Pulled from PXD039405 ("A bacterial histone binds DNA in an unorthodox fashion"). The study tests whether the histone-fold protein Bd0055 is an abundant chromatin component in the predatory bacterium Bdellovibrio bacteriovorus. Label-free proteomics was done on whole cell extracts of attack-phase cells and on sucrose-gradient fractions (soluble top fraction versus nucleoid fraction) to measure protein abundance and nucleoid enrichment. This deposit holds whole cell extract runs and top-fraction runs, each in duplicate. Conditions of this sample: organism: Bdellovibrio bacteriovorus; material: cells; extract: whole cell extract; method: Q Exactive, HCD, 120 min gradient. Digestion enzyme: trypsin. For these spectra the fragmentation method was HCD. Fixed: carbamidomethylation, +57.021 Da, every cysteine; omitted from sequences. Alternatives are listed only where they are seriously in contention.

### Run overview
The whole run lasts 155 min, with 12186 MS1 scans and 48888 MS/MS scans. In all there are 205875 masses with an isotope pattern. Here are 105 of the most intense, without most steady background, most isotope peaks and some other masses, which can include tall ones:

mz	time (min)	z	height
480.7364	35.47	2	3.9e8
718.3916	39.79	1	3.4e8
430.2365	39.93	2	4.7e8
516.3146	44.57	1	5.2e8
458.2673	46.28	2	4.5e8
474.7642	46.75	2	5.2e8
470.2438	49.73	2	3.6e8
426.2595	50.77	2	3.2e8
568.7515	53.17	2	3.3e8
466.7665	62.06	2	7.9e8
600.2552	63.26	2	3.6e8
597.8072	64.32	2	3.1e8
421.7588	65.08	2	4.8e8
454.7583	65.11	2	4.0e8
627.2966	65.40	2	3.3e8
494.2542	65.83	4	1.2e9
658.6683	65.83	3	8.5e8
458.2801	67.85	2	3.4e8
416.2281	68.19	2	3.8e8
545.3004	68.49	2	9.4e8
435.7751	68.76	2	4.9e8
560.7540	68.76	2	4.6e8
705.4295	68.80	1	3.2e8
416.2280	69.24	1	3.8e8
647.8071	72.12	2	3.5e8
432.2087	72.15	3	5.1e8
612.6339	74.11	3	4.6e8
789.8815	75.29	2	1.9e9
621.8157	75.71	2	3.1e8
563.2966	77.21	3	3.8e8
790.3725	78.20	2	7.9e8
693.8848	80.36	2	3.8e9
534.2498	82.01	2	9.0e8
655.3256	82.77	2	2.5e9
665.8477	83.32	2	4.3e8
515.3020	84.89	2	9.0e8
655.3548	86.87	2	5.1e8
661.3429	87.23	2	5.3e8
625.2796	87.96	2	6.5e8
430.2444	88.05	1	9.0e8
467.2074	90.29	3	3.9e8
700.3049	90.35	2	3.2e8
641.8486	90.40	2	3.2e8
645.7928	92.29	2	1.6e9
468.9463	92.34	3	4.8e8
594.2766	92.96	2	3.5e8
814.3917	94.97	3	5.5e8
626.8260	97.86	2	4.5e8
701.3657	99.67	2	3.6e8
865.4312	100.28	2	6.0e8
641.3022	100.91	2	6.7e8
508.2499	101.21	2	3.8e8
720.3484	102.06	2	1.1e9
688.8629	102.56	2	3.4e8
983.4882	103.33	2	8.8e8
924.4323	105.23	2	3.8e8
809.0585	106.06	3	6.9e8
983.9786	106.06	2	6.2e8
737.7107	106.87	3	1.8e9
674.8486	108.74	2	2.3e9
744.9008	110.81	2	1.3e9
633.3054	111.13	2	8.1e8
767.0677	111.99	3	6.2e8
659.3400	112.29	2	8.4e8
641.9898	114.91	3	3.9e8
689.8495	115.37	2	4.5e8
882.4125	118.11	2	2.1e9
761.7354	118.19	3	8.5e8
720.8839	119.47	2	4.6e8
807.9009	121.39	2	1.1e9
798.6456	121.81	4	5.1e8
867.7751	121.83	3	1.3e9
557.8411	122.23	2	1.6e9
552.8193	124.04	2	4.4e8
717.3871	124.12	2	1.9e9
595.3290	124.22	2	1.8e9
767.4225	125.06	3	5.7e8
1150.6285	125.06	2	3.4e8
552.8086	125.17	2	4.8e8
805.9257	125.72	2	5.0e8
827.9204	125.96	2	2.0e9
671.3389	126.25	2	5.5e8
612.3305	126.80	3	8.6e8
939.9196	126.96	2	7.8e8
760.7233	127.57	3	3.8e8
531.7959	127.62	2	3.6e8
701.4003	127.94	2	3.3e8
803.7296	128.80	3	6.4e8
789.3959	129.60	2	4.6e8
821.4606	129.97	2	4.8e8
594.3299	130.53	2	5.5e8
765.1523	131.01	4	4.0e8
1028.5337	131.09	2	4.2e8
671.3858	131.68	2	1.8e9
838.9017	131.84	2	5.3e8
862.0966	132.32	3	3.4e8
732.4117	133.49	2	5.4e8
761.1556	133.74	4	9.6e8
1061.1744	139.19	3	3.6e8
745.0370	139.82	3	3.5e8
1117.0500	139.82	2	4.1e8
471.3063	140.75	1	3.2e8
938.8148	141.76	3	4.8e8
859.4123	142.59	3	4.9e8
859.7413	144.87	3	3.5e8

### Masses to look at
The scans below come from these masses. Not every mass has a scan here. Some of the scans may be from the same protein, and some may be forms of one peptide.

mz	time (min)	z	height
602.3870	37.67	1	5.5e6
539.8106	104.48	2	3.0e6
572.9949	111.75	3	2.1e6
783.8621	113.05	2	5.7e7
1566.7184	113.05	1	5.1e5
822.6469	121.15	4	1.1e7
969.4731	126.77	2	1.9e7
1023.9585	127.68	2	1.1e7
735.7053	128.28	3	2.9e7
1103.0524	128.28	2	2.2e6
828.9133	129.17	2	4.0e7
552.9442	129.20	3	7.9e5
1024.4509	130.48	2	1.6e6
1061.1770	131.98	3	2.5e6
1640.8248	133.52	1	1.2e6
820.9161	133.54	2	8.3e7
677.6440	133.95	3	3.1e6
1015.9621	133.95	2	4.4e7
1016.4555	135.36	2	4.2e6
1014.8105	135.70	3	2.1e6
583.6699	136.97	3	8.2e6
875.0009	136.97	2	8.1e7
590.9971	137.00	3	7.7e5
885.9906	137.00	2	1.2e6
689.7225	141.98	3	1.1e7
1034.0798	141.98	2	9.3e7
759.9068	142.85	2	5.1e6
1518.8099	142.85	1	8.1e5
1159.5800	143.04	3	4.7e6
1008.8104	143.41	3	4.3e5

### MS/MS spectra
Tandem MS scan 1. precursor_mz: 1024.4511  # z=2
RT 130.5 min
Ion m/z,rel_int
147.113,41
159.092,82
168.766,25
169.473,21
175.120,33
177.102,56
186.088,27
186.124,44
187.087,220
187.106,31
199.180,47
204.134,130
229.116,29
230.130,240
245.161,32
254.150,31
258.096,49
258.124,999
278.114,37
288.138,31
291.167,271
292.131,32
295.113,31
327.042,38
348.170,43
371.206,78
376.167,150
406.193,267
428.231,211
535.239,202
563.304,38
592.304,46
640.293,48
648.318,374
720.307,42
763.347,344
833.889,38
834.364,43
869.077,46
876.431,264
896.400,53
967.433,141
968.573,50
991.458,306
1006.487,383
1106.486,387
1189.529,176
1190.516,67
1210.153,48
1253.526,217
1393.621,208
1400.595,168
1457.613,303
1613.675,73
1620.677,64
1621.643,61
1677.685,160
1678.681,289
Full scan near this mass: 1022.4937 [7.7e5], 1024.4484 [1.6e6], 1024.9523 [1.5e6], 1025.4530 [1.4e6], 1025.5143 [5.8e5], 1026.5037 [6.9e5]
Sequence: AWLGYGFM[+15.9949]N[+0.9840]DIDLEDSGK, high
From: Uncharacterized protein (Bd2754, Q6MJM0)
Peak labels: y1 = 147.113 | Imm-W = 159.092 | y2-H2O = 186.124 | y2-NH3 = 187.106 | y2 = 204.134 | a2 = 230.130 | b2 = 258.124 | internal GYG = 278.114 | y3 = 291.167 | internal FM[+15.9949] = 295.113 | b3 = 371.206 | y4 = 406.193 | b4 = 428.231 | y5 = 535.239 | b6 = 648.318 | y13-H2O++ = 720.307 | y7 = 763.347 | y8 = 876.431 | y9 = 991.458 | y10 = 1106.486 | y11-CH4SO = 1189.529 | y11 = 1253.526 | y13-CH4SO = 1393.621 | b12 = 1400.595 | y13 = 1457.613 | y14 = 1620.677 | y15 = 1677.685 | y15 iso1 = 1678.681

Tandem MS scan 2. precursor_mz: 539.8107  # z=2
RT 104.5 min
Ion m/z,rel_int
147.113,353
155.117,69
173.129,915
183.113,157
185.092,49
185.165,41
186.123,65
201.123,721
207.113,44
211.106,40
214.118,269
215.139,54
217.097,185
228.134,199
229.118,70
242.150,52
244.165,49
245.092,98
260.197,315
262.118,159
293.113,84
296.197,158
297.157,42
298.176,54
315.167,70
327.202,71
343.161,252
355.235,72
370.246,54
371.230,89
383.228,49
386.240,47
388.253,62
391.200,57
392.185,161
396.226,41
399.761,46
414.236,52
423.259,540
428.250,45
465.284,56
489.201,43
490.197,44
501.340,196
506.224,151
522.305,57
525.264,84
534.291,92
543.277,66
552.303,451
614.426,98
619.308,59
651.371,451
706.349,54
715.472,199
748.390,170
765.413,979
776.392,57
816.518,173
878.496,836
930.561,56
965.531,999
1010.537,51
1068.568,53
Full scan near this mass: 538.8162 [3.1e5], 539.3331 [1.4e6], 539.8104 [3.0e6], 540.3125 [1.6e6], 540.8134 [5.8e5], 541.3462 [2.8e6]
Sequence: LSLNVEYLK, high
From: Uncharacterized protein (Bd2754, Q6MJM0)
Peak labels: y1 = 147.113 | a2 = 173.129 | b2-H2O = 183.113 | internal NV-CO = 186.123 | b2 = 201.123 | internal VE-H2O = 211.106 | internal NV = 214.118 | internal LN = 228.134 | internal VE = 229.118 | y2 = 260.197 | internal EY = 293.113 | b3-H2O = 296.197 | internal SLN-H2O = 297.157 | internal SLN = 315.167 | internal LNV = 327.202 | internal NVE = 343.161 | internal SLNV = 414.236 | y3 = 423.259 | b4 = 428.250 | internal NVEY = 506.224 | y4-H2O = 534.291 | y4 = 552.303 | y5 = 651.371 | y6-NH3 = 748.390 | y6 = 765.413 | y7 = 878.496 | y8 = 965.531

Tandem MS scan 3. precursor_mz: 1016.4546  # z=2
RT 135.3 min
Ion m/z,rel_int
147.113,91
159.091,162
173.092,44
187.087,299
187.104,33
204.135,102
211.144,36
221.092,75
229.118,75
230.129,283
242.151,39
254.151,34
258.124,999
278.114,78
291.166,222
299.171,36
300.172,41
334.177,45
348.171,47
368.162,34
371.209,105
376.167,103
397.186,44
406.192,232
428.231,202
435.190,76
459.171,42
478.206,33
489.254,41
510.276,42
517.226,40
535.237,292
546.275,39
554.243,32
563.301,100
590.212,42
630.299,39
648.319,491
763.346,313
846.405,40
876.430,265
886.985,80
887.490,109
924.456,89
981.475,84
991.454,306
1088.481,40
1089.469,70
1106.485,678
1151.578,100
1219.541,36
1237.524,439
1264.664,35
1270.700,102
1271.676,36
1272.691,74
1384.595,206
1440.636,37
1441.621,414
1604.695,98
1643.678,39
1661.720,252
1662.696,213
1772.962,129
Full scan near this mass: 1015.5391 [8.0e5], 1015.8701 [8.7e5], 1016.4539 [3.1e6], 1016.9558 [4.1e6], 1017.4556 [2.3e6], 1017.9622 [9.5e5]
Compared with scan 1, the neutral mass is about 15.99 Da lighter. Shared peaks include that scan's y2, y3, y4, y5, y7, y8, y9 and y10. Moved by the same mass: scan 1's b12 to 1384.595, y11 to 1237.524, y13 to 1441.621, y14 to 1604.695, y15 to 1661.720.
Sequence: AWLGYGFMN[+0.9840]DIDLEDSGK, high
From: Uncharacterized protein (Bd2754, Q6MJM0)
Peak labels: y1 = 147.113 | Imm-W = 159.091 | y2-NH3 = 187.104 | y2 = 204.135 | internal GY = 221.092 | internal DI = 229.118 | a2 = 230.129 | b2 = 258.124 | internal GYG = 278.114 | y3 = 291.166 | internal WL = 300.172 | internal LGY = 334.177 | internal YGF = 368.162 | b3 = 371.209 | y4 = 406.192 | b4 = 428.231 | internal N[+0.9840]DID = 459.171 | y5-H2O = 517.226 | y5 = 535.237 | b6-H2O = 630.299 | b6 = 648.319 | y7 = 763.346 | y8 = 876.430 | y9 = 991.454 | y10-H2O = 1088.481 | y10-NH3 = 1089.469 | y10 = 1106.485 | y11 = 1237.524 | b12 = 1384.595 | y13 = 1441.621 | y14 = 1604.695 | y15-H2O = 1643.678 | y15 = 1661.720

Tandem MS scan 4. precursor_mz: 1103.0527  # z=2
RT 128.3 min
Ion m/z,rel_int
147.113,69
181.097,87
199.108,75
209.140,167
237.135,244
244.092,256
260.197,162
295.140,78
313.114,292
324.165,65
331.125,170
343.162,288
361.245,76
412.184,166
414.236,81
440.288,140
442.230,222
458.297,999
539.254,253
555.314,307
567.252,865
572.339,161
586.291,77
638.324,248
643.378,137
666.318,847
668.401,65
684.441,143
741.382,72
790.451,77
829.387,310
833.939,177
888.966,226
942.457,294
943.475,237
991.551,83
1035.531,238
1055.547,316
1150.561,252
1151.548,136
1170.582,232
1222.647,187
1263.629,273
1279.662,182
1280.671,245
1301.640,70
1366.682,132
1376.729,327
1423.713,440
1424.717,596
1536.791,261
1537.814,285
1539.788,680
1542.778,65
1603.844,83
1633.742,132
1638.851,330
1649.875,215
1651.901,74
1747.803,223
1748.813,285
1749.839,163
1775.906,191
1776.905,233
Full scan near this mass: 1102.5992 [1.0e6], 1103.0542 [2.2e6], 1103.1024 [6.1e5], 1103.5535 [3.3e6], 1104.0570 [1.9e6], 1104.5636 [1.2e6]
Sequence: DQSVHVYLLDMNFANPTIK, high
From: Uncharacterized protein (Bd2229, Q6MKZ7)
Peak labels: y1 = 147.113 | internal PT-H2O = 181.097 | internal PT = 199.108 | internal VH-CO = 209.140 | internal VH = 237.135 | b2 = 244.092 | y2 = 260.197 | b3-H2O = 313.114 | internal SVH = 324.165 | b3 = 331.125 | y3 = 361.245 | b4-H2O = 412.184 | y4-H2O = 440.288 | y4 = 458.297 | a5 = 539.254 | y5-NH3 = 555.314 | b5 = 567.252 | y5 = 572.339 | a6 = 638.324 | y6 = 643.378 | b6 = 666.318 | y7 = 790.451 | b7 = 829.387 | b8 = 942.457 | y9 = 1035.531 | b9 = 1055.547 | y10 = 1150.561 | b10 = 1170.582 | y11 = 1263.629 | b11 = 1301.640 | y12 = 1376.729 | y13 = 1539.788 | b14 = 1633.742 | y14 = 1638.851 | b15 = 1747.803 | b15 iso1 = 1748.813 | y15 = 1775.906 | y15 iso1 = 1776.905
Apparently also in the isolation window: VENVIIIGSGPAGLTSAIYSSR (2+, m/z 1102.60): b3 = 343.162 | b4 = 442.230 | b6 = 668.401 | y12 = 1222.647 | y13 = 1279.662 | y15 = 1423.713 | y16 = 1536.791 | y17 = 1649.875

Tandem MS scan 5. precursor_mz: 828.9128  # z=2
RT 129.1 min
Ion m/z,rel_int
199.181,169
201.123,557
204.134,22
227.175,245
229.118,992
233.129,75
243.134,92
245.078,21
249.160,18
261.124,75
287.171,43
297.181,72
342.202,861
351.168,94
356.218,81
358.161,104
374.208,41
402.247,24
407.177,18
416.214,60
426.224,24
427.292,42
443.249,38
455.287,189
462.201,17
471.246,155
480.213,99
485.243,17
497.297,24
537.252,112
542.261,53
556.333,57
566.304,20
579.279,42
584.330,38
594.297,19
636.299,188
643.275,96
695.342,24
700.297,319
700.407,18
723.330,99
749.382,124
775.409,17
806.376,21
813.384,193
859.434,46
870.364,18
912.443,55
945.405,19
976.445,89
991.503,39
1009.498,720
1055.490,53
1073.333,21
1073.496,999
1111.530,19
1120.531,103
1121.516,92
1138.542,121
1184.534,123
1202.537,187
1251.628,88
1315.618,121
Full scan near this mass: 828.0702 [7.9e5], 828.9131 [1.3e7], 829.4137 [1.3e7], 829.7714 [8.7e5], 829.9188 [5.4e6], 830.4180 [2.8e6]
Sequence: DILLEPYLGYEM[+15.9949]GK, high
From: Uncharacterized protein (Bd2754, Q6MJM0)
Peak labels: internal IL-CO = 199.181 | a2 = 201.123 | y2 = 204.134 | internal IL = 227.175 | b2 = 229.118 | internal PY-CO = 233.129 | internal LE = 243.134 | internal PY = 261.124 | y3-CH4SO = 287.171 | b3 = 342.202 | y3 = 351.168 | internal LLE = 356.218 | internal PYL = 374.208 | y4-CH4SO = 416.214 | a4 = 427.292 | b4 = 455.287 | y4-H2O = 462.201 | y4 = 480.213 | y9++ = 537.252 | a5 = 556.333 | y5-CH4SO = 579.279 | b5 = 584.330 | y6-CH4SO = 636.299 | y5 = 643.275 | y6 = 700.297 | internal PYLGYE = 723.330 | y7-CH4SO = 749.382 | y7 = 813.384 | y8-CH4SO = 912.443 | y8 = 976.445 | y9-CH4SO = 1009.498 | y9-H2O = 1055.490 | y9 = 1073.496 | y10-CH4SO = 1138.542 | y10-H2O = 1184.534 | y10 = 1202.537 | y11-CH4SO = 1251.628 | y11 = 1315.618

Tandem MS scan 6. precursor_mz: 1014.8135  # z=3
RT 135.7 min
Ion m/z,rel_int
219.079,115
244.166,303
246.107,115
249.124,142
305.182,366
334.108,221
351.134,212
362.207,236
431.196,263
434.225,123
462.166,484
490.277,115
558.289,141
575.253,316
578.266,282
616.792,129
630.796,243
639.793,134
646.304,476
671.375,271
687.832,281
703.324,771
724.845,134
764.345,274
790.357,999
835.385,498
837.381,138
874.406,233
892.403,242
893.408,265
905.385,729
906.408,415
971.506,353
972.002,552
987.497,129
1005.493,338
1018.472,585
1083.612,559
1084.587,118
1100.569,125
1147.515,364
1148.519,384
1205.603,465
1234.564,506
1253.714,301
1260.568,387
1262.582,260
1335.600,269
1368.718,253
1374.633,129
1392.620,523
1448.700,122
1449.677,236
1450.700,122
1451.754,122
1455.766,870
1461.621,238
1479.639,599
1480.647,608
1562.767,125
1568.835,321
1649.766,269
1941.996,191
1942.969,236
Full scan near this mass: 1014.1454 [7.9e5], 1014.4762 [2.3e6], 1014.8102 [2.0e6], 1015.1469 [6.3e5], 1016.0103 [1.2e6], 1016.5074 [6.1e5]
Sequence: SPVM[+15.9949]FWAGLDGTLGISGTSELDSGPDESAK via the M+2 peak, high
From: Uncharacterized protein (Bd2754, Q6MJM0)
Peak labels: internal SGT = 246.107 | y3 = 305.182 | b4 = 431.196 | y4 = 434.225 | b5 = 578.266 | y6 = 646.304 | y7 = 703.324 | b6 = 764.345 | y8 = 790.357 | b7 = 835.385 | b8-H2O = 874.406 | b8 = 892.403 | b8 iso1 = 893.408 | y9 = 905.385 | b9 = 1005.493 | y10 = 1018.472 | y11 = 1147.515 | y11 iso1 = 1148.519 | y12 = 1234.564 | b12-H2O = 1260.568 | y13 = 1335.600 | y14 = 1392.620 | b14 = 1448.700 | y15-H2O = 1461.621 | y15 = 1479.639 | y15 iso1 = 1480.647 | y17 = 1649.766

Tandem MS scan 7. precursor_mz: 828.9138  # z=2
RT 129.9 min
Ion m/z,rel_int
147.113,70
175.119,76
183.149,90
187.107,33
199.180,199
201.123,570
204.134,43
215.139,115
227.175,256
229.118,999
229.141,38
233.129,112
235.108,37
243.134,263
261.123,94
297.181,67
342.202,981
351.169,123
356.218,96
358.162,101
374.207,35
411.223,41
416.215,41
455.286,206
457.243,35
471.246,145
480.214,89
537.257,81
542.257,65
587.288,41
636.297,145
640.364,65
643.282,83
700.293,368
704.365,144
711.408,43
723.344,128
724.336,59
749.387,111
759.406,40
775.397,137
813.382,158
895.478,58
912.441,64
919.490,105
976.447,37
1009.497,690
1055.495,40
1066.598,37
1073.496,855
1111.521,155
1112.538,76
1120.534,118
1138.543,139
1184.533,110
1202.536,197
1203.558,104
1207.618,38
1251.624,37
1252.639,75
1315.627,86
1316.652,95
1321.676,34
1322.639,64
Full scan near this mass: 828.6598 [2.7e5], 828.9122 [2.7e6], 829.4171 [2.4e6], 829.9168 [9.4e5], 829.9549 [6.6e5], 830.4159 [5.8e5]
The same precursor as scan 5. The peaks in common include that scan's y5, y6, y7, y8, y9, y9++, y10 and y11.
Sequence: DILLEPYLGYEM[+15.9949]GK, high
From: Uncharacterized protein (Bd2754, Q6MJM0)
Peak labels: y1 = 147.113 | y2-NH3 = 187.107 | internal IL-CO = 199.180 | a2 = 201.123 | y2 = 204.134 | internal LE-CO = 215.139 | internal IL = 227.175 | b2 = 229.118 | internal PY-CO = 233.129 | internal LE = 243.134 | internal PY = 261.123 | b3 = 342.202 | y3 = 351.169 | internal LLE = 356.218 | internal PYL = 374.207 | y4-CH4SO = 416.215 | b4 = 455.286 | y4 = 480.214 | y9++ = 537.257 | y6-CH4SO = 636.297 | y5 = 643.282 | y6 = 700.293 | y7-CH4SO = 749.387 | y7 = 813.382 | y8-CH4SO = 912.441 | y8 = 976.447 | y9-CH4SO = 1009.497 | y9-H2O = 1055.495 | y9 = 1073.496 | y10-CH4SO = 1138.543 | y10-H2O = 1184.533 | y10 = 1202.536 | y11-CH4SO = 1251.624 | y11 = 1315.627

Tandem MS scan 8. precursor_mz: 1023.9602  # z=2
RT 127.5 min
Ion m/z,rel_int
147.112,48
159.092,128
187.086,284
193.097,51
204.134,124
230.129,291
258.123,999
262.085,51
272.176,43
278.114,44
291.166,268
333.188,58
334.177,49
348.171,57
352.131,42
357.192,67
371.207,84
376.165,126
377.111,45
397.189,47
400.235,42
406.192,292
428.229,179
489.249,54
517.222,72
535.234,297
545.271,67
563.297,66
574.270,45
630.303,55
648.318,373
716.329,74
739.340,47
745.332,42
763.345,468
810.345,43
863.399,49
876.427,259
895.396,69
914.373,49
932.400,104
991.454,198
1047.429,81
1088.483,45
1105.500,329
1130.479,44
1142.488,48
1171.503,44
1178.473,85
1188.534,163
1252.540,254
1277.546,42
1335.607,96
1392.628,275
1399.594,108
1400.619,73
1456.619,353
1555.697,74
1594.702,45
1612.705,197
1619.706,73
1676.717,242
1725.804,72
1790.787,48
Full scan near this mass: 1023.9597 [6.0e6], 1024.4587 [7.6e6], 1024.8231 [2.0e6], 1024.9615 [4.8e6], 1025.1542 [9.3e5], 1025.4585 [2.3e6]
Compared with scan 1, this peptide measures about 0.98 Da lighter. The peaks in common include scan 1's y1, y2, y3, y4, y5, y7, y8 and y9. Shifted by that mass: scan 1's b12 to 1399.594, y10 to 1105.500, y11 to 1252.540, y13 to 1456.619, y15 to 1676.717.
Sequence: AWLGYGFM[+15.9949]NDIDLEDSGK, high
From: Uncharacterized protein (Bd2754, Q6MJM0)
Peak labels: y1 = 147.112 | Imm-W = 159.092 | y2 = 204.134 | a2 = 230.129 | b2 = 258.123 | internal M[+15.9949]N = 262.085 | internal GYG = 278.114 | y3 = 291.166 | internal LGY = 334.177 | internal GFM[+15.9949] = 352.131 | internal WLG = 357.192 | b3 = 371.207 | internal M[+15.9949]ND = 377.111 | a4 = 400.235 | y4 = 406.192 | b4 = 428.229 | y5-H2O = 517.222 | y5 = 535.234 | b6-H2O = 630.303 | b6 = 648.318 | y7-H2O = 745.332 | y7 = 763.345 | y14++ = 810.345 | y16-CH4SO++ = 863.399 | y8 = 876.427 | y16++ = 895.396 | y9 = 991.454 | y10-NH3 = 1088.483 | y10 = 1105.500 | y11-CH4SO = 1188.534 | y11 = 1252.540 | y12-CH4SO = 1335.607 | y13-CH4SO = 1392.628 | b12 = 1399.594 | y13 = 1456.619 | y14-CH4SO = 1555.697 | y15-CH4SO = 1612.705 | y15 = 1676.717 | y16-CH4SO = 1725.804

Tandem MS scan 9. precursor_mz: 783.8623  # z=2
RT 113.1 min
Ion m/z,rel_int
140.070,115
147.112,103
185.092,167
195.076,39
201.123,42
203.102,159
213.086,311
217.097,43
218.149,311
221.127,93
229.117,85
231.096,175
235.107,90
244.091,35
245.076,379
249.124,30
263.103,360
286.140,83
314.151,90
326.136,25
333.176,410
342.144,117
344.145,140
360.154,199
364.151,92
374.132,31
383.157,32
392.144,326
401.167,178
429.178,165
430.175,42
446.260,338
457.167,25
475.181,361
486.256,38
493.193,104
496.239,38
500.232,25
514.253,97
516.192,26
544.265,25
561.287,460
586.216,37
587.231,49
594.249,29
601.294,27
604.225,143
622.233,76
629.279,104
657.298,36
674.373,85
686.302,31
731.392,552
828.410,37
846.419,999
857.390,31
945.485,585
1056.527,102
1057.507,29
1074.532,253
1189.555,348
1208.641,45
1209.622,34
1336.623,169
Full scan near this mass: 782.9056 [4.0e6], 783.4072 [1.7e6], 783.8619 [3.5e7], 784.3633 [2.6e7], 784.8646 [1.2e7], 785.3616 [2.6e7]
Sequence: ETFDEVDGIDIDAK, high
From: Uncharacterized protein (Bd2754, Q6MJM0)
Peak labels: y1 = 147.112 | y2-NH3 = 201.123 | a2 = 203.102 | b2-H2O = 213.086 | y2 = 218.149 | internal TF-CO = 221.127 | internal EV = 229.117 | b2 = 231.096 | internal FD-CO = 235.107 | internal DE = 245.076 | internal TF = 249.124 | internal FD = 263.103 | internal DGI = 286.140 | internal DEV-H2O = 326.136 | y3 = 333.176 | internal DEV = 344.145 | b3-H2O = 360.154 | internal TFD = 364.151 | internal FDE-H2O = 374.132 | internal FDE = 392.144 | internal EVDG = 401.167 | y4 = 446.260 | b4-H2O = 475.181 | b4 = 493.193 | y5-NH3 = 544.265 | y5 = 561.287 | b5-H2O = 604.225 | b5 = 622.233 | y6 = 674.373 | y7 = 731.392 | y8-H2O = 828.410 | y8 = 846.419 | y9 = 945.485 | y10-H2O = 1056.527 | y10-NH3 = 1057.507 | y10 = 1074.532 | y11 = 1189.555 | y12 = 1336.623

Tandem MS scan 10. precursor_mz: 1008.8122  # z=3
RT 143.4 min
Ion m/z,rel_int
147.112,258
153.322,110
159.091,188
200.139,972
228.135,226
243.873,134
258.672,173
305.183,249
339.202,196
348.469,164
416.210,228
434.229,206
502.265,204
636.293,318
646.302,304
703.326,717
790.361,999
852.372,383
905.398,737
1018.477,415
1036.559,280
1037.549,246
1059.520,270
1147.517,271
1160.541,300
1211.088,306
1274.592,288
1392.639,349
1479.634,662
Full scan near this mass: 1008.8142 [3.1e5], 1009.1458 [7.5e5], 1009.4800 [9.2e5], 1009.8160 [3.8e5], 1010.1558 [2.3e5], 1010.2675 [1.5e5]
Sequence: SPVMFWAGLDGTLGISGTSELDSGPDESAK, fairly high
From: Uncharacterized protein (Bd2754, Q6MJM0)
Peak labels: y1 = 147.112 | Imm-W = 159.091 | y2-H2O = 200.139 | y3 = 305.183 | y4-H2O = 416.210 | y4 = 434.229 | y6 = 646.302 | y7 = 703.326 | y8 = 790.361 | y9 = 905.398 | y10 = 1018.477 | y11 = 1147.517 | y14 = 1392.639 | y15 = 1479.634

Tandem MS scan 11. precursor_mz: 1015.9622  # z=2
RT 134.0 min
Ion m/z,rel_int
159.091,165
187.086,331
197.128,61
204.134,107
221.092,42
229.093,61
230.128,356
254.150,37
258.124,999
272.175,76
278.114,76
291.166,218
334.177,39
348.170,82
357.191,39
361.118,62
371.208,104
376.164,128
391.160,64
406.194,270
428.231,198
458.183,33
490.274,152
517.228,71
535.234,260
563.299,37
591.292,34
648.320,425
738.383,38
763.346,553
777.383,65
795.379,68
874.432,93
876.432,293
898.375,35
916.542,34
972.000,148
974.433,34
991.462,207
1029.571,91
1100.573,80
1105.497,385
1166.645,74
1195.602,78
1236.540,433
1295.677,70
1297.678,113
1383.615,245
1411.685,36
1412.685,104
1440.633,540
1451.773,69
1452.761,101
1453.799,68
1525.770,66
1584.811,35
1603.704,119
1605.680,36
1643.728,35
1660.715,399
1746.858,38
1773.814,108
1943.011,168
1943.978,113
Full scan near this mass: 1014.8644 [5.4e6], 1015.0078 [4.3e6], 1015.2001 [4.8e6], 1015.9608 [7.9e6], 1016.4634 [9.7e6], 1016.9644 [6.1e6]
Relative to scan 3, this peptide measures about 0.98 Da lighter. The peaks in common include scan 3's b6, y2, y3, y4, y5, y7, y8 and y9. Shifted by that mass: scan 3's b12 to 1383.615, y10 to 1105.497, y11 to 1236.540, y13 to 1440.633, y14 to 1603.704.
Sequence: AWLGYGFMNDIDLEDSGK, high
From: Uncharacterized protein (Bd2754, Q6MJM0)
Peak labels: Imm-W = 159.091 | y2 = 204.134 | internal GY = 221.092 | a2 = 230.128 | b2 = 258.124 | internal GYG = 278.114 | y3 = 291.166 | internal LGY = 334.177 | internal WLG = 357.191 | internal MND = 361.118 | b3 = 371.208 | y4 = 406.194 | b4 = 428.231 | y5-H2O = 517.228 | y5 = 535.234 | a5 = 563.299 | b5 = 591.292 | b6 = 648.320 | y7 = 763.346 | b7 = 795.379 | y8 = 876.432 | y9-NH3 = 974.433 | y9 = 991.462 | y10 = 1105.497 | y11 = 1236.540 | b12 = 1383.615 | y13 = 1440.633 | y14 = 1603.704 | y15 = 1660.715 | y16 = 1773.814

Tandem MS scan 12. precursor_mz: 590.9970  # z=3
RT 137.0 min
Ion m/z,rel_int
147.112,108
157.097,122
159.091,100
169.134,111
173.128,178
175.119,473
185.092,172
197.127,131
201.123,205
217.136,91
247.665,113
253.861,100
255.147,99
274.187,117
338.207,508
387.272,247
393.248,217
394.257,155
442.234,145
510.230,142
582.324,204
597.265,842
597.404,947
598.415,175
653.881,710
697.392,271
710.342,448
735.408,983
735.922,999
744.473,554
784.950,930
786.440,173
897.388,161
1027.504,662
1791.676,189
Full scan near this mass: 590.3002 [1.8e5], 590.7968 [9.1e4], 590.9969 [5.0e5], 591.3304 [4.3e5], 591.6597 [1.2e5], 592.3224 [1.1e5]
Sequence: TTVYGVVGLDFPILVR, carrying a sodium ion in place of a proton (+21.982 Da) at an undetermined site, fairly high
From: Uncharacterized protein (Bd2754, Q6MJM0)
Peak labels: internal GV = 157.097 | internal TV-CO = 173.128 | y1 = 175.119 | b2-H2O = 185.092 | internal TV = 201.123 | y2 = 274.187 | y3 = 387.272 | y5 = 597.404 | y12++ = 653.881 | y13++ = 735.408 | y6 = 744.473 | y14++ = 784.950 | b10 = 1027.504

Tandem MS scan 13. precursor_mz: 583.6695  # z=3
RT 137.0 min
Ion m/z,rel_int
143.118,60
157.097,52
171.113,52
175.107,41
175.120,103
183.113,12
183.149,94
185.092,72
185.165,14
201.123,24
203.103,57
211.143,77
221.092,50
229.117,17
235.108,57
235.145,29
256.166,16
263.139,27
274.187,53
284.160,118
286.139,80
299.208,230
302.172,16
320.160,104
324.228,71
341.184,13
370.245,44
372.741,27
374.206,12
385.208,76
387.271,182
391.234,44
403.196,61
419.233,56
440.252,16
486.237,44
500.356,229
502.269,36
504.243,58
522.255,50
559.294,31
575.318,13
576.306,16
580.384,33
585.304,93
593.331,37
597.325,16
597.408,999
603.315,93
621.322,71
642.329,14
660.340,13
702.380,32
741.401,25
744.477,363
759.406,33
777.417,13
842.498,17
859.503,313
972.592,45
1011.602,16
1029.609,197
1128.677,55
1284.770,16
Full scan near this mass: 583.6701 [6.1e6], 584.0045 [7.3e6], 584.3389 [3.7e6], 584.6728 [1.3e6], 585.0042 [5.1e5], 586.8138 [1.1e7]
Against scan 12, this peptide measures about 21.98 Da lighter. The peaks in common include scan 12's y1, y2, y3, y5 and y6.
Sequence: TTVYGVVGLDFPILVR, high
From: Uncharacterized protein (Bd2754, Q6MJM0)
Peak labels: internal GL-CO = 143.118 | internal GV = 157.097 | internal GL = 171.113 | a2 = 175.107 | y1 = 175.120 | internal TV-H2O = 183.113 | internal PI-CO = 183.149 | b2-H2O = 185.092 | internal TV = 201.123 | b2 = 203.103 | internal PI = 211.143 | internal YG = 221.092 | internal LD = 229.117 | internal VY-CO = 235.145 | internal GVV = 256.166 | internal VY = 263.139 | y2 = 274.187 | b3-H2O = 284.160 | internal GLD = 286.139 | y5++ = 299.208 | b3 = 302.172 | internal VYG = 320.160 | internal PIL = 324.228 | y3-NH3 = 370.245 | y6++ = 372.741 | internal VGLD = 385.208 | y3 = 387.271 | y4 = 500.356 | b5-H2O = 504.243 | b5 = 522.255 | y5-NH3 = 580.384 | a6 = 593.331 | y5 = 597.408 | b6-H2O = 603.315 | b6 = 621.322 | b7-H2O = 702.380 | y6 = 744.477 | b8-H2O = 759.406 | b8 = 777.417 | y7 = 859.503 | y8 = 972.592 | y9-H2O = 1011.602 | y9 = 1029.609 | y10 = 1128.677 | y12 = 1284.770

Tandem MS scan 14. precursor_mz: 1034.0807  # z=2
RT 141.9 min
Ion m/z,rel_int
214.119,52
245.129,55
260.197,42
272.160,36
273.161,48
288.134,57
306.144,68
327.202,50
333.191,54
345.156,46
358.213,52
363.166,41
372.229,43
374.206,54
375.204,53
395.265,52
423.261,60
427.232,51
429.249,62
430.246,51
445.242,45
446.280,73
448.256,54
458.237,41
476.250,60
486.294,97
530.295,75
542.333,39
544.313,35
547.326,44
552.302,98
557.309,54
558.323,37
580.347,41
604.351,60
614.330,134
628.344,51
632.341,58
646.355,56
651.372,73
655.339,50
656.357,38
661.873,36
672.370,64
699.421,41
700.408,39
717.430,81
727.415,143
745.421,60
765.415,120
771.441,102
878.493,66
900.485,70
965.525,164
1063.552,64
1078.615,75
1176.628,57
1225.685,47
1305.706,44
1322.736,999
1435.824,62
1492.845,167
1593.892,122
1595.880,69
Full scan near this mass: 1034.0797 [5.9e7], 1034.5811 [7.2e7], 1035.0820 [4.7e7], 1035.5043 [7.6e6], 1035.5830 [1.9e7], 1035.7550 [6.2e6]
Against scan 2, the neutral mass is about 988.54 Da heavier. The peaks in common include scan 2's y2, y3, y4, y5, y6, y7 and y8.
Sequence: LGVGFTGLPFLSLNVEYLK, high
From: Uncharacterized protein (Bd2754, Q6MJM0)
Peak labels: internal NV = 214.119 | internal PF = 245.129 | y2 = 260.197 | internal TGL = 272.160 | internal GFT-H2O = 288.134 | internal GFT = 306.144 | b4 = 327.202 | internal LPF = 358.213 | internal GFTG = 363.166 | y3 = 423.261 | internal PFLS = 445.242 | y4 = 552.302 | b6-H2O = 557.309 | b7-H2O = 614.330 | b7 = 632.341 | y5 = 651.372 | y11++ = 661.873 | internal PFLSLN = 672.370 | a8 = 717.430 | b8-H2O = 727.415 | b8 = 745.421 | y6 = 765.415 | y7 = 878.493 | y8 = 965.525 | y9 = 1078.615 | y10 = 1225.685 | y11-NH3 = 1305.706 | y11 = 1322.736 | y12 = 1435.824 | y13 = 1492.845 | y14 = 1593.892

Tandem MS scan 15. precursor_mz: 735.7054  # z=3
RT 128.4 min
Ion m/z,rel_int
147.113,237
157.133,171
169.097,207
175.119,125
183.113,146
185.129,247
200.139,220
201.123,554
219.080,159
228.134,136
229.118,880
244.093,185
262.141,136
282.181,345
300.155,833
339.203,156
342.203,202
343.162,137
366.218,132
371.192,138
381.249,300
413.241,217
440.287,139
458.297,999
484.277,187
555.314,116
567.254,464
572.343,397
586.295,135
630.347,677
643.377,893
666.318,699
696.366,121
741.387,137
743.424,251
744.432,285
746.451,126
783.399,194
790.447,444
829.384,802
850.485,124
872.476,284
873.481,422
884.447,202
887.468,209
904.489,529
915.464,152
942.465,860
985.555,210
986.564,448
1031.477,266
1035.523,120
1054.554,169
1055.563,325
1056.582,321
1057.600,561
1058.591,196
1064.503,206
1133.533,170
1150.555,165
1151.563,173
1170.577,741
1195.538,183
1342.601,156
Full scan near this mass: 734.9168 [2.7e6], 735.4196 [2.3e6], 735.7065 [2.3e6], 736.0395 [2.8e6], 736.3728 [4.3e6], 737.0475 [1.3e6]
Same neutral mass as scan 4, at another charge and at about the same time. Shared peaks include scan 4's b10, y1, y4, y5, y6, y7, y9 and y10.
Sequence: DQSVHVYLLDMNFANPTIK, high
From: Uncharacterized protein (Bd2229, Q6MKZ7)
Peak labels: y1 = 147.113 | internal LD-CO = 201.123 | internal LD = 229.118 | b2 = 244.093 | internal LLD = 342.203 | y4-H2O = 440.287 | y4 = 458.297 | y5-NH3 = 555.314 | b5 = 567.254 | y5 = 572.343 | y6 = 643.377 | b6 = 666.318 | y7 = 790.447 | b7 = 829.384 | y8-NH3 = 887.468 | y8 = 904.489 | b8 = 942.465 | y9 = 1035.523 | b9 = 1055.563 | y10-NH3 = 1133.533 | y10 = 1150.555 | y10 iso1 = 1151.563 | b10 = 1170.577

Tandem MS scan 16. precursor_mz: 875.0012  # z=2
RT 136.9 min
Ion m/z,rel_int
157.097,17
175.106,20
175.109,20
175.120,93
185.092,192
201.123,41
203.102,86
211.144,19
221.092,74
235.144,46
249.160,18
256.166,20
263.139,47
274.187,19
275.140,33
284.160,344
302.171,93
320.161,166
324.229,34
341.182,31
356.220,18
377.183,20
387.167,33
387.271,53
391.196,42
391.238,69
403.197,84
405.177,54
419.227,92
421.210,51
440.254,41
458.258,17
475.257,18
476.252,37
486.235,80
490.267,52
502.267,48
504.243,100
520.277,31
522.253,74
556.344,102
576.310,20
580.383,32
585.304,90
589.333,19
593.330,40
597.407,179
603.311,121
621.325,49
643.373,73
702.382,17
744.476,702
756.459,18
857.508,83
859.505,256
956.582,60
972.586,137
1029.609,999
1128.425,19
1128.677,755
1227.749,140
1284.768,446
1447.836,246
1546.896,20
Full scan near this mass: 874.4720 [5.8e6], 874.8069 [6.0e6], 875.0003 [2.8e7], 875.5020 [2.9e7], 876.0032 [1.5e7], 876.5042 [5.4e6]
The same neutral mass as scan 13, in a different charge state and at about the same time. The peaks in common include scan 13's y3, y5, y6, y7, y8, y9, y10 and y12.
Sequence: TTVYGVVGLDFPILVR, high
From: Uncharacterized protein (Bd2754, Q6MJM0)
Peak labels: internal GV = 157.097 | a2 = 175.109 | y1 = 175.120 | b2-H2O = 185.092 | internal TV = 201.123 | b2 = 203.102 | internal PI = 211.144 | internal YG = 221.092 | internal VY-CO = 235.144 | internal GVV = 256.166 | internal VY = 263.139 | y2 = 274.187 | b3-H2O = 284.160 | b3 = 302.171 | internal VYG = 320.161 | internal PIL = 324.229 | y3 = 387.271 | internal VYGV = 419.227 | internal TVYG = 421.210 | b5-H2O = 504.243 | b5 = 522.253 | y5-NH3 = 580.383 | a6 = 593.330 | y5 = 597.407 | b6-H2O = 603.311 | b6 = 621.325 | b7-H2O = 702.382 | y6 = 744.476 | y7 = 859.505 | y8 = 972.586 | y9 = 1029.609 | y10 = 1128.677 | y11 = 1227.749 | y12 = 1284.768 | y13 = 1447.836 | y14 = 1546.896

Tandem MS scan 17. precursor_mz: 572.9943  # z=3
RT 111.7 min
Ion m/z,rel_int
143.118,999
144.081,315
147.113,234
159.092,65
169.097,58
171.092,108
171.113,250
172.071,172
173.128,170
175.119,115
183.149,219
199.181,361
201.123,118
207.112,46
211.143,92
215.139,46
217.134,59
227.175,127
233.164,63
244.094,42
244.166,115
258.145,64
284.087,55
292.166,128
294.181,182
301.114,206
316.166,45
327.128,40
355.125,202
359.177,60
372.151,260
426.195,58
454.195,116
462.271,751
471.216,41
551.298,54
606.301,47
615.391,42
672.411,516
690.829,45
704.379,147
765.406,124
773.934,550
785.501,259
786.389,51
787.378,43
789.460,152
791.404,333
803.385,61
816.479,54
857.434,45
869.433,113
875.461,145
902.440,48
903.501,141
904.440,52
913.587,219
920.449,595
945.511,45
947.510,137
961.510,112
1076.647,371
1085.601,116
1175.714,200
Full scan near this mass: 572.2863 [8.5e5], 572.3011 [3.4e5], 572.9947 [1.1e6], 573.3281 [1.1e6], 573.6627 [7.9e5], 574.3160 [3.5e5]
Sequence: AVGNEAVYKLPLPAFK, high
From: Uncharacterized protein (Bd2229, Q6MKZ7)
Peak labels: a2 = 143.118 | y1 = 147.113 | internal PA = 169.097 | b2 = 171.113 | internal GN = 172.071 | internal LP-CO = 183.149 | internal LP = 211.143 | internal NE = 244.094 | internal YK = 292.166 | y2 = 294.181 | internal GNE = 301.114 | internal PAF = 316.166 | internal GNEA = 372.151 | b5-NH3 = 454.195 | y4 = 462.271 | b5 = 471.216 | y6 = 672.411 | y14++ = 773.934 | y7 = 785.501 | y8 = 913.587 | y9 = 1076.647 | y10 = 1175.714

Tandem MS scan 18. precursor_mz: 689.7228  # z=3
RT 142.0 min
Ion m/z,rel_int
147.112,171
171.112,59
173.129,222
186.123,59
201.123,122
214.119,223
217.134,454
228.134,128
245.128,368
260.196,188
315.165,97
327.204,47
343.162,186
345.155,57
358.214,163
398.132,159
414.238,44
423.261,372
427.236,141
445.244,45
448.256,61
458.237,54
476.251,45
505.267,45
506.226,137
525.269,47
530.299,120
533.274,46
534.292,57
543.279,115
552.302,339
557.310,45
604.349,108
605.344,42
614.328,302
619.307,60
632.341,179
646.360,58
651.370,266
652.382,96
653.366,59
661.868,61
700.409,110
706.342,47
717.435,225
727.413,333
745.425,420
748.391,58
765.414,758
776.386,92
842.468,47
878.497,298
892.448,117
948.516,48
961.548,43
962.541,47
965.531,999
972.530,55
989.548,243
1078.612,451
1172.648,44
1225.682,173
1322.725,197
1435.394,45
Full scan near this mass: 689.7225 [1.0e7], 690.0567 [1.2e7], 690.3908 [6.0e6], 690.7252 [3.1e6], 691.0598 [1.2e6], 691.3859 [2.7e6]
Same neutral mass as scan 14, at another charge and at about the same time. Recurring here: scan 14's y5, y6, y7, y8, y9, y10, y11 and y11++.
Sequence: LGVGFTGLPFLSLNVEYLK, high
From: Uncharacterized protein (Bd2754, Q6MJM0)
Peak labels: y1 = 147.112 | b2 = 171.112 | internal LS-CO = 173.129 | internal NV-CO = 186.123 | internal LS = 201.123 | internal NV = 214.119 | internal PF-CO = 217.134 | internal LN = 228.134 | internal PF = 245.128 | y2 = 260.196 | internal SLN = 315.165 | b4 = 327.204 | internal NVE = 343.162 | internal LPF = 358.214 | y3 = 423.261 | internal PFLS = 445.244 | internal VEYL = 505.267 | internal NVEY = 506.226 | y4-H2O = 534.292 | y4 = 552.302 | b6-H2O = 557.310 | a7 = 604.349 | b7-H2O = 614.328 | b7 = 632.341 | y5 = 651.370 | y11++ = 661.868 | b8-H2O = 727.413 | b8 = 745.425 | y6-NH3 = 748.391 | y6 = 765.414 | b9 = 842.468 | y7 = 878.497 | a10 = 961.548 | y8 = 965.531 | b10 = 989.548 | y9 = 1078.612 | y10 = 1225.682 | y11 = 1322.725

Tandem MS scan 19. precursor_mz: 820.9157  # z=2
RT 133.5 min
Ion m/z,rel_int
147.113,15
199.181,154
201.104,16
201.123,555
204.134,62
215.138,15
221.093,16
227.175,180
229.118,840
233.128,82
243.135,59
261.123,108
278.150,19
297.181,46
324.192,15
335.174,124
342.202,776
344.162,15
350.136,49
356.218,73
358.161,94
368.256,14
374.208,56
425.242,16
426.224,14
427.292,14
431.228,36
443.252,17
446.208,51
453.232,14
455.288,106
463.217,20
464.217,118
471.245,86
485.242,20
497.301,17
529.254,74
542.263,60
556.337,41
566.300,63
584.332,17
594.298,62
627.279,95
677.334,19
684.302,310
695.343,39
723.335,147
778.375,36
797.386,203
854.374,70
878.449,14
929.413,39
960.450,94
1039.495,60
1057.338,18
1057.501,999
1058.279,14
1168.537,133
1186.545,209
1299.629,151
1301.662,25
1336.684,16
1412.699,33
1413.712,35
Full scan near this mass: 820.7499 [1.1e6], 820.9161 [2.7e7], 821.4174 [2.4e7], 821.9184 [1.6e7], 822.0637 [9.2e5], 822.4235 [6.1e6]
Relative to scan 5, this peptide measures about 15.99 Da lighter. Shared peaks include that scan's b2, b3, b4, b5 and y2. Shifted by that mass: scan 5's y3 to 335.174, y4 to 464.217, y5 to 627.279, y6 to 684.302, y7 to 797.386.
Sequence: DILLEPYLGYEMGK, high
From: Uncharacterized protein (Bd2754, Q6MJM0)
Peak labels: y1 = 147.113 | internal IL-CO = 199.181 | a2 = 201.123 | y2 = 204.134 | internal LE-CO = 215.138 | internal GY = 221.093 | internal IL = 227.175 | b2 = 229.118 | internal PY-CO = 233.128 | internal LE = 243.135 | internal PY = 261.123 | b3-H2O = 324.192 | y3 = 335.174 | b3 = 342.202 | internal GYE = 350.136 | internal LLE = 356.218 | internal PYL = 374.208 | a4 = 427.292 | internal PYLG = 431.228 | y4-H2O = 446.208 | b4 = 455.288 | internal LGYE = 463.217 | y4 = 464.217 | y9++ = 529.254 | a5 = 556.337 | b5 = 584.332 | y5 = 627.279 | y6 = 684.302 | internal PYLGYE = 723.335 | y7 = 797.386 | y8 = 960.450 | y9-H2O = 1039.495 | y9 = 1057.501 | y10-H2O = 1168.537 | y10 = 1186.545 | y11 = 1299.629

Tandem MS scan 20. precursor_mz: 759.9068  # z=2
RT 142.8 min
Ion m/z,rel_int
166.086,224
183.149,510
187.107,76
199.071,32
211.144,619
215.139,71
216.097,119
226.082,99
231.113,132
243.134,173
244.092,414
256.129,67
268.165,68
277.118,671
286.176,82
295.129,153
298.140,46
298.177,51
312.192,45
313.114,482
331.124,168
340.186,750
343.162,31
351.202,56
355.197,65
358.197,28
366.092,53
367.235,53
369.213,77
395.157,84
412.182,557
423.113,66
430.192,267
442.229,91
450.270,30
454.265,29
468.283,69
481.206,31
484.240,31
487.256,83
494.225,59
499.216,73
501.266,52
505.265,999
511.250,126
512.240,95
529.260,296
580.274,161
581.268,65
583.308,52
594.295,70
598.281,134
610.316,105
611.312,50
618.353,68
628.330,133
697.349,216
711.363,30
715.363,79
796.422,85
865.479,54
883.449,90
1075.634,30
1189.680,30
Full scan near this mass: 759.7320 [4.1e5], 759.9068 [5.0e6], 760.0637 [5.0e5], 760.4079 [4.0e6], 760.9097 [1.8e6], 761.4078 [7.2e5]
Sequence: NESVVVSVSLPLEF, high
From: Uncharacterized protein (Bd2754, Q6MJM0)
Peak labels: y1 = 166.086 | internal LP-CO = 183.149 | internal SV = 187.107 | internal LP = 211.144 | internal LE-CO = 215.139 | a2 = 216.097 | b2-H2O = 226.082 | internal LE = 243.134 | b2 = 244.092 | internal SVV-H2O = 268.165 | y2-H2O = 277.118 | internal SVV = 286.176 | y2 = 295.129 | internal SLP = 298.177 | b3-H2O = 313.114 | b3 = 331.124 | internal PLE = 340.186 | b4-H2O = 412.182 | b4 = 430.192 | y4-H2O = 487.256 | a5 = 501.266 | y4 = 505.265 | b5-H2O = 511.250 | b5-NH3 = 512.240 | b5 = 529.260 | b6-H2O = 610.316 | y5 = 618.353 | b6 = 628.330 | b7-H2O = 697.349 | b7 = 715.363 | b8-H2O = 796.422 | b9-H2O = 883.449

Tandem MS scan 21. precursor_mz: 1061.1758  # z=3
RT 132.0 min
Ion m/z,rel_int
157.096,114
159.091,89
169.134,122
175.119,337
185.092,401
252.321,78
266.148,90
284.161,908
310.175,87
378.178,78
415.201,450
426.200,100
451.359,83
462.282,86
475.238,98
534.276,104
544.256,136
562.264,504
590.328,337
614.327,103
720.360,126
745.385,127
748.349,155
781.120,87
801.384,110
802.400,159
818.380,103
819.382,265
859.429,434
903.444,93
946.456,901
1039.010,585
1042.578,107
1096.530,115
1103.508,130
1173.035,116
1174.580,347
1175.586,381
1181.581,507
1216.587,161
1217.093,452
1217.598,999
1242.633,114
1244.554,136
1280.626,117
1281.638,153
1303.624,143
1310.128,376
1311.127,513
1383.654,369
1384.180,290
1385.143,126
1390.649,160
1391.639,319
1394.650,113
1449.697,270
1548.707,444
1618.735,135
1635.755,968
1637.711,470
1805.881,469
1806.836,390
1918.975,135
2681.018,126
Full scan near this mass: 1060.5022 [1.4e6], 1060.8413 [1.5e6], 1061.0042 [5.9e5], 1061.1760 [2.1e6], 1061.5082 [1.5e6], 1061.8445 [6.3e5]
Sequence: SPVMFWAGLDGTLGISGTSELDSGPDESAKR via the M+1 peak, high
From: Uncharacterized protein (Bd2754, Q6MJM0)
Peak labels: a2 = 157.096 | Imm-W = 159.091 | y1 = 175.119 | b2 = 185.092 | b3-H2O = 266.148 | b3 = 284.161 | b4 = 415.201 | internal PVMF = 475.238 | a5 = 534.276 | b5-H2O = 544.256 | b5 = 562.264 | y5 = 590.328 | a6 = 720.360 | b6 = 748.349 | b7-H2O = 801.384 | y7 = 802.400 | y16++ = 818.380 | b7 = 819.382 | y8 = 859.429 | y18++ = 903.444 | y9 = 946.456 | y21++ = 1039.010 | y22++ = 1096.530 | y11 = 1174.580 | y11 iso1 = 1175.586 | y24++ = 1181.581 | y25++ = 1217.093 | y25++ iso1 = 1217.598 | b12-H2O = 1244.554 | y12 = 1303.624 | y26++ = 1310.128 | y27++ = 1383.654 | y13 = 1390.649 | y15 = 1548.707 | y16-NH3 = 1618.735 | y16 = 1635.755 | y18 = 1805.881

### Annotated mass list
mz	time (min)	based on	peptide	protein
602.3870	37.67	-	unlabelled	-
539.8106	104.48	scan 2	LSLNVEYLK	Uncharacterized protein (Q6MJM0)
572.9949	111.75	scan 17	AVGNEAVYKLPLPAFK	Uncharacterized protein (Q6MKZ7)
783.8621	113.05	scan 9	ETFDEVDGIDIDAK	Uncharacterized protein (Q6MJM0)
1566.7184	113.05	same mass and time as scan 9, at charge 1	ETFDEVDGIDIDAK	Uncharacterized protein (Q6MJM0)
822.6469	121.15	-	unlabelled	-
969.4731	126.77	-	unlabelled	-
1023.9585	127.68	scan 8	AWLGYGFM[+15.9949]NDIDLEDSGK	Uncharacterized protein (Q6MJM0)
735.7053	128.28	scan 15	DQSVHVYLLDMNFANPTIK	Uncharacterized protein (Q6MKZ7)
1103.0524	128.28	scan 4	DQSVHVYLLDMNFANPTIK	Uncharacterized protein (Q6MKZ7)
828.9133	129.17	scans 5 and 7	DILLEPYLGYEM[+15.9949]GK	Uncharacterized protein (Q6MJM0)
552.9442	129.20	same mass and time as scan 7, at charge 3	DILLEPYLGYEM[+15.9949]GK	Uncharacterized protein (Q6MJM0)
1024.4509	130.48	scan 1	AWLGYGFM[+15.9949]N[+0.9840]DIDLEDSGK	Uncharacterized protein (Q6MJM0)
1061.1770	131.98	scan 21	SPVMFWAGLDGTLGISGTSELDSGPDESAKR via the M+1 peak	Uncharacterized protein (Q6MJM0)
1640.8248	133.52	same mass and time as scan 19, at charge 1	DILLEPYLGYEMGK	Uncharacterized protein (Q6MJM0)
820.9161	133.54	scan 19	DILLEPYLGYEMGK	Uncharacterized protein (Q6MJM0)
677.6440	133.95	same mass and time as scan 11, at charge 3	AWLGYGFMNDIDLEDSGK	Uncharacterized protein (Q6MJM0)
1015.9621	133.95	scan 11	AWLGYGFMNDIDLEDSGK	Uncharacterized protein (Q6MJM0)
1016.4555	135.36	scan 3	AWLGYGFMN[+0.9840]DIDLEDSGK	Uncharacterized protein (Q6MJM0)
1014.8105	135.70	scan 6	SPVM[+15.9949]FWAGLDGTLGISGTSELDSGPDESAK via the M+2 peak	Uncharacterized protein (Q6MJM0)
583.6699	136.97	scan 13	TTVYGVVGLDFPILVR	Uncharacterized protein (Q6MJM0)
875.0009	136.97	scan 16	TTVYGVVGLDFPILVR	Uncharacterized protein (Q6MJM0)
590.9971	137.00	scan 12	TTVYGVVGLDFPILVR with a sodium ion in place of a proton (+21.982 Da) (unlocalised)	Uncharacterized protein (Q6MJM0)
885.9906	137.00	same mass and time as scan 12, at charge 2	TTVYGVVGLDFPILVR with a sodium ion in place of a proton (+21.982 Da) (unlocalised)	Uncharacterized protein (Q6MJM0)
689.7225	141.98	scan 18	LGVGFTGLPFLSLNVEYLK	Uncharacterized protein (Q6MJM0)
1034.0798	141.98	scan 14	LGVGFTGLPFLSLNVEYLK	Uncharacterized protein (Q6MJM0)
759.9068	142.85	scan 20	NESVVVSVSLPLEF	Uncharacterized protein (Q6MJM0)
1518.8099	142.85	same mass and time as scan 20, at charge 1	NESVVVSVSLPLEF	Uncharacterized protein (Q6MJM0)
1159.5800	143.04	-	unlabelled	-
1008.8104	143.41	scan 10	SPVMFWAGLDGTLGISGTSELDSGPDESAK	Uncharacterized protein (Q6MJM0)

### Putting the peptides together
- Scans 1, 2, 3, 5, 6, 7, 8, 9, 10, 11, 12, 13, 14, 16, 18, 19, 20 and 21: 9 peptides of Uncharacterized protein (Bd2754, Q6MJM0). These scans cover residues 21-34, 55-119 and 127-173 of its 173 residues.
- Scans 4, 15 and 17: 2 peptides of Uncharacterized protein (Bd2229, Q6MKZ7). These scans cover residues 44-62 and 112-127 of its 142 residues.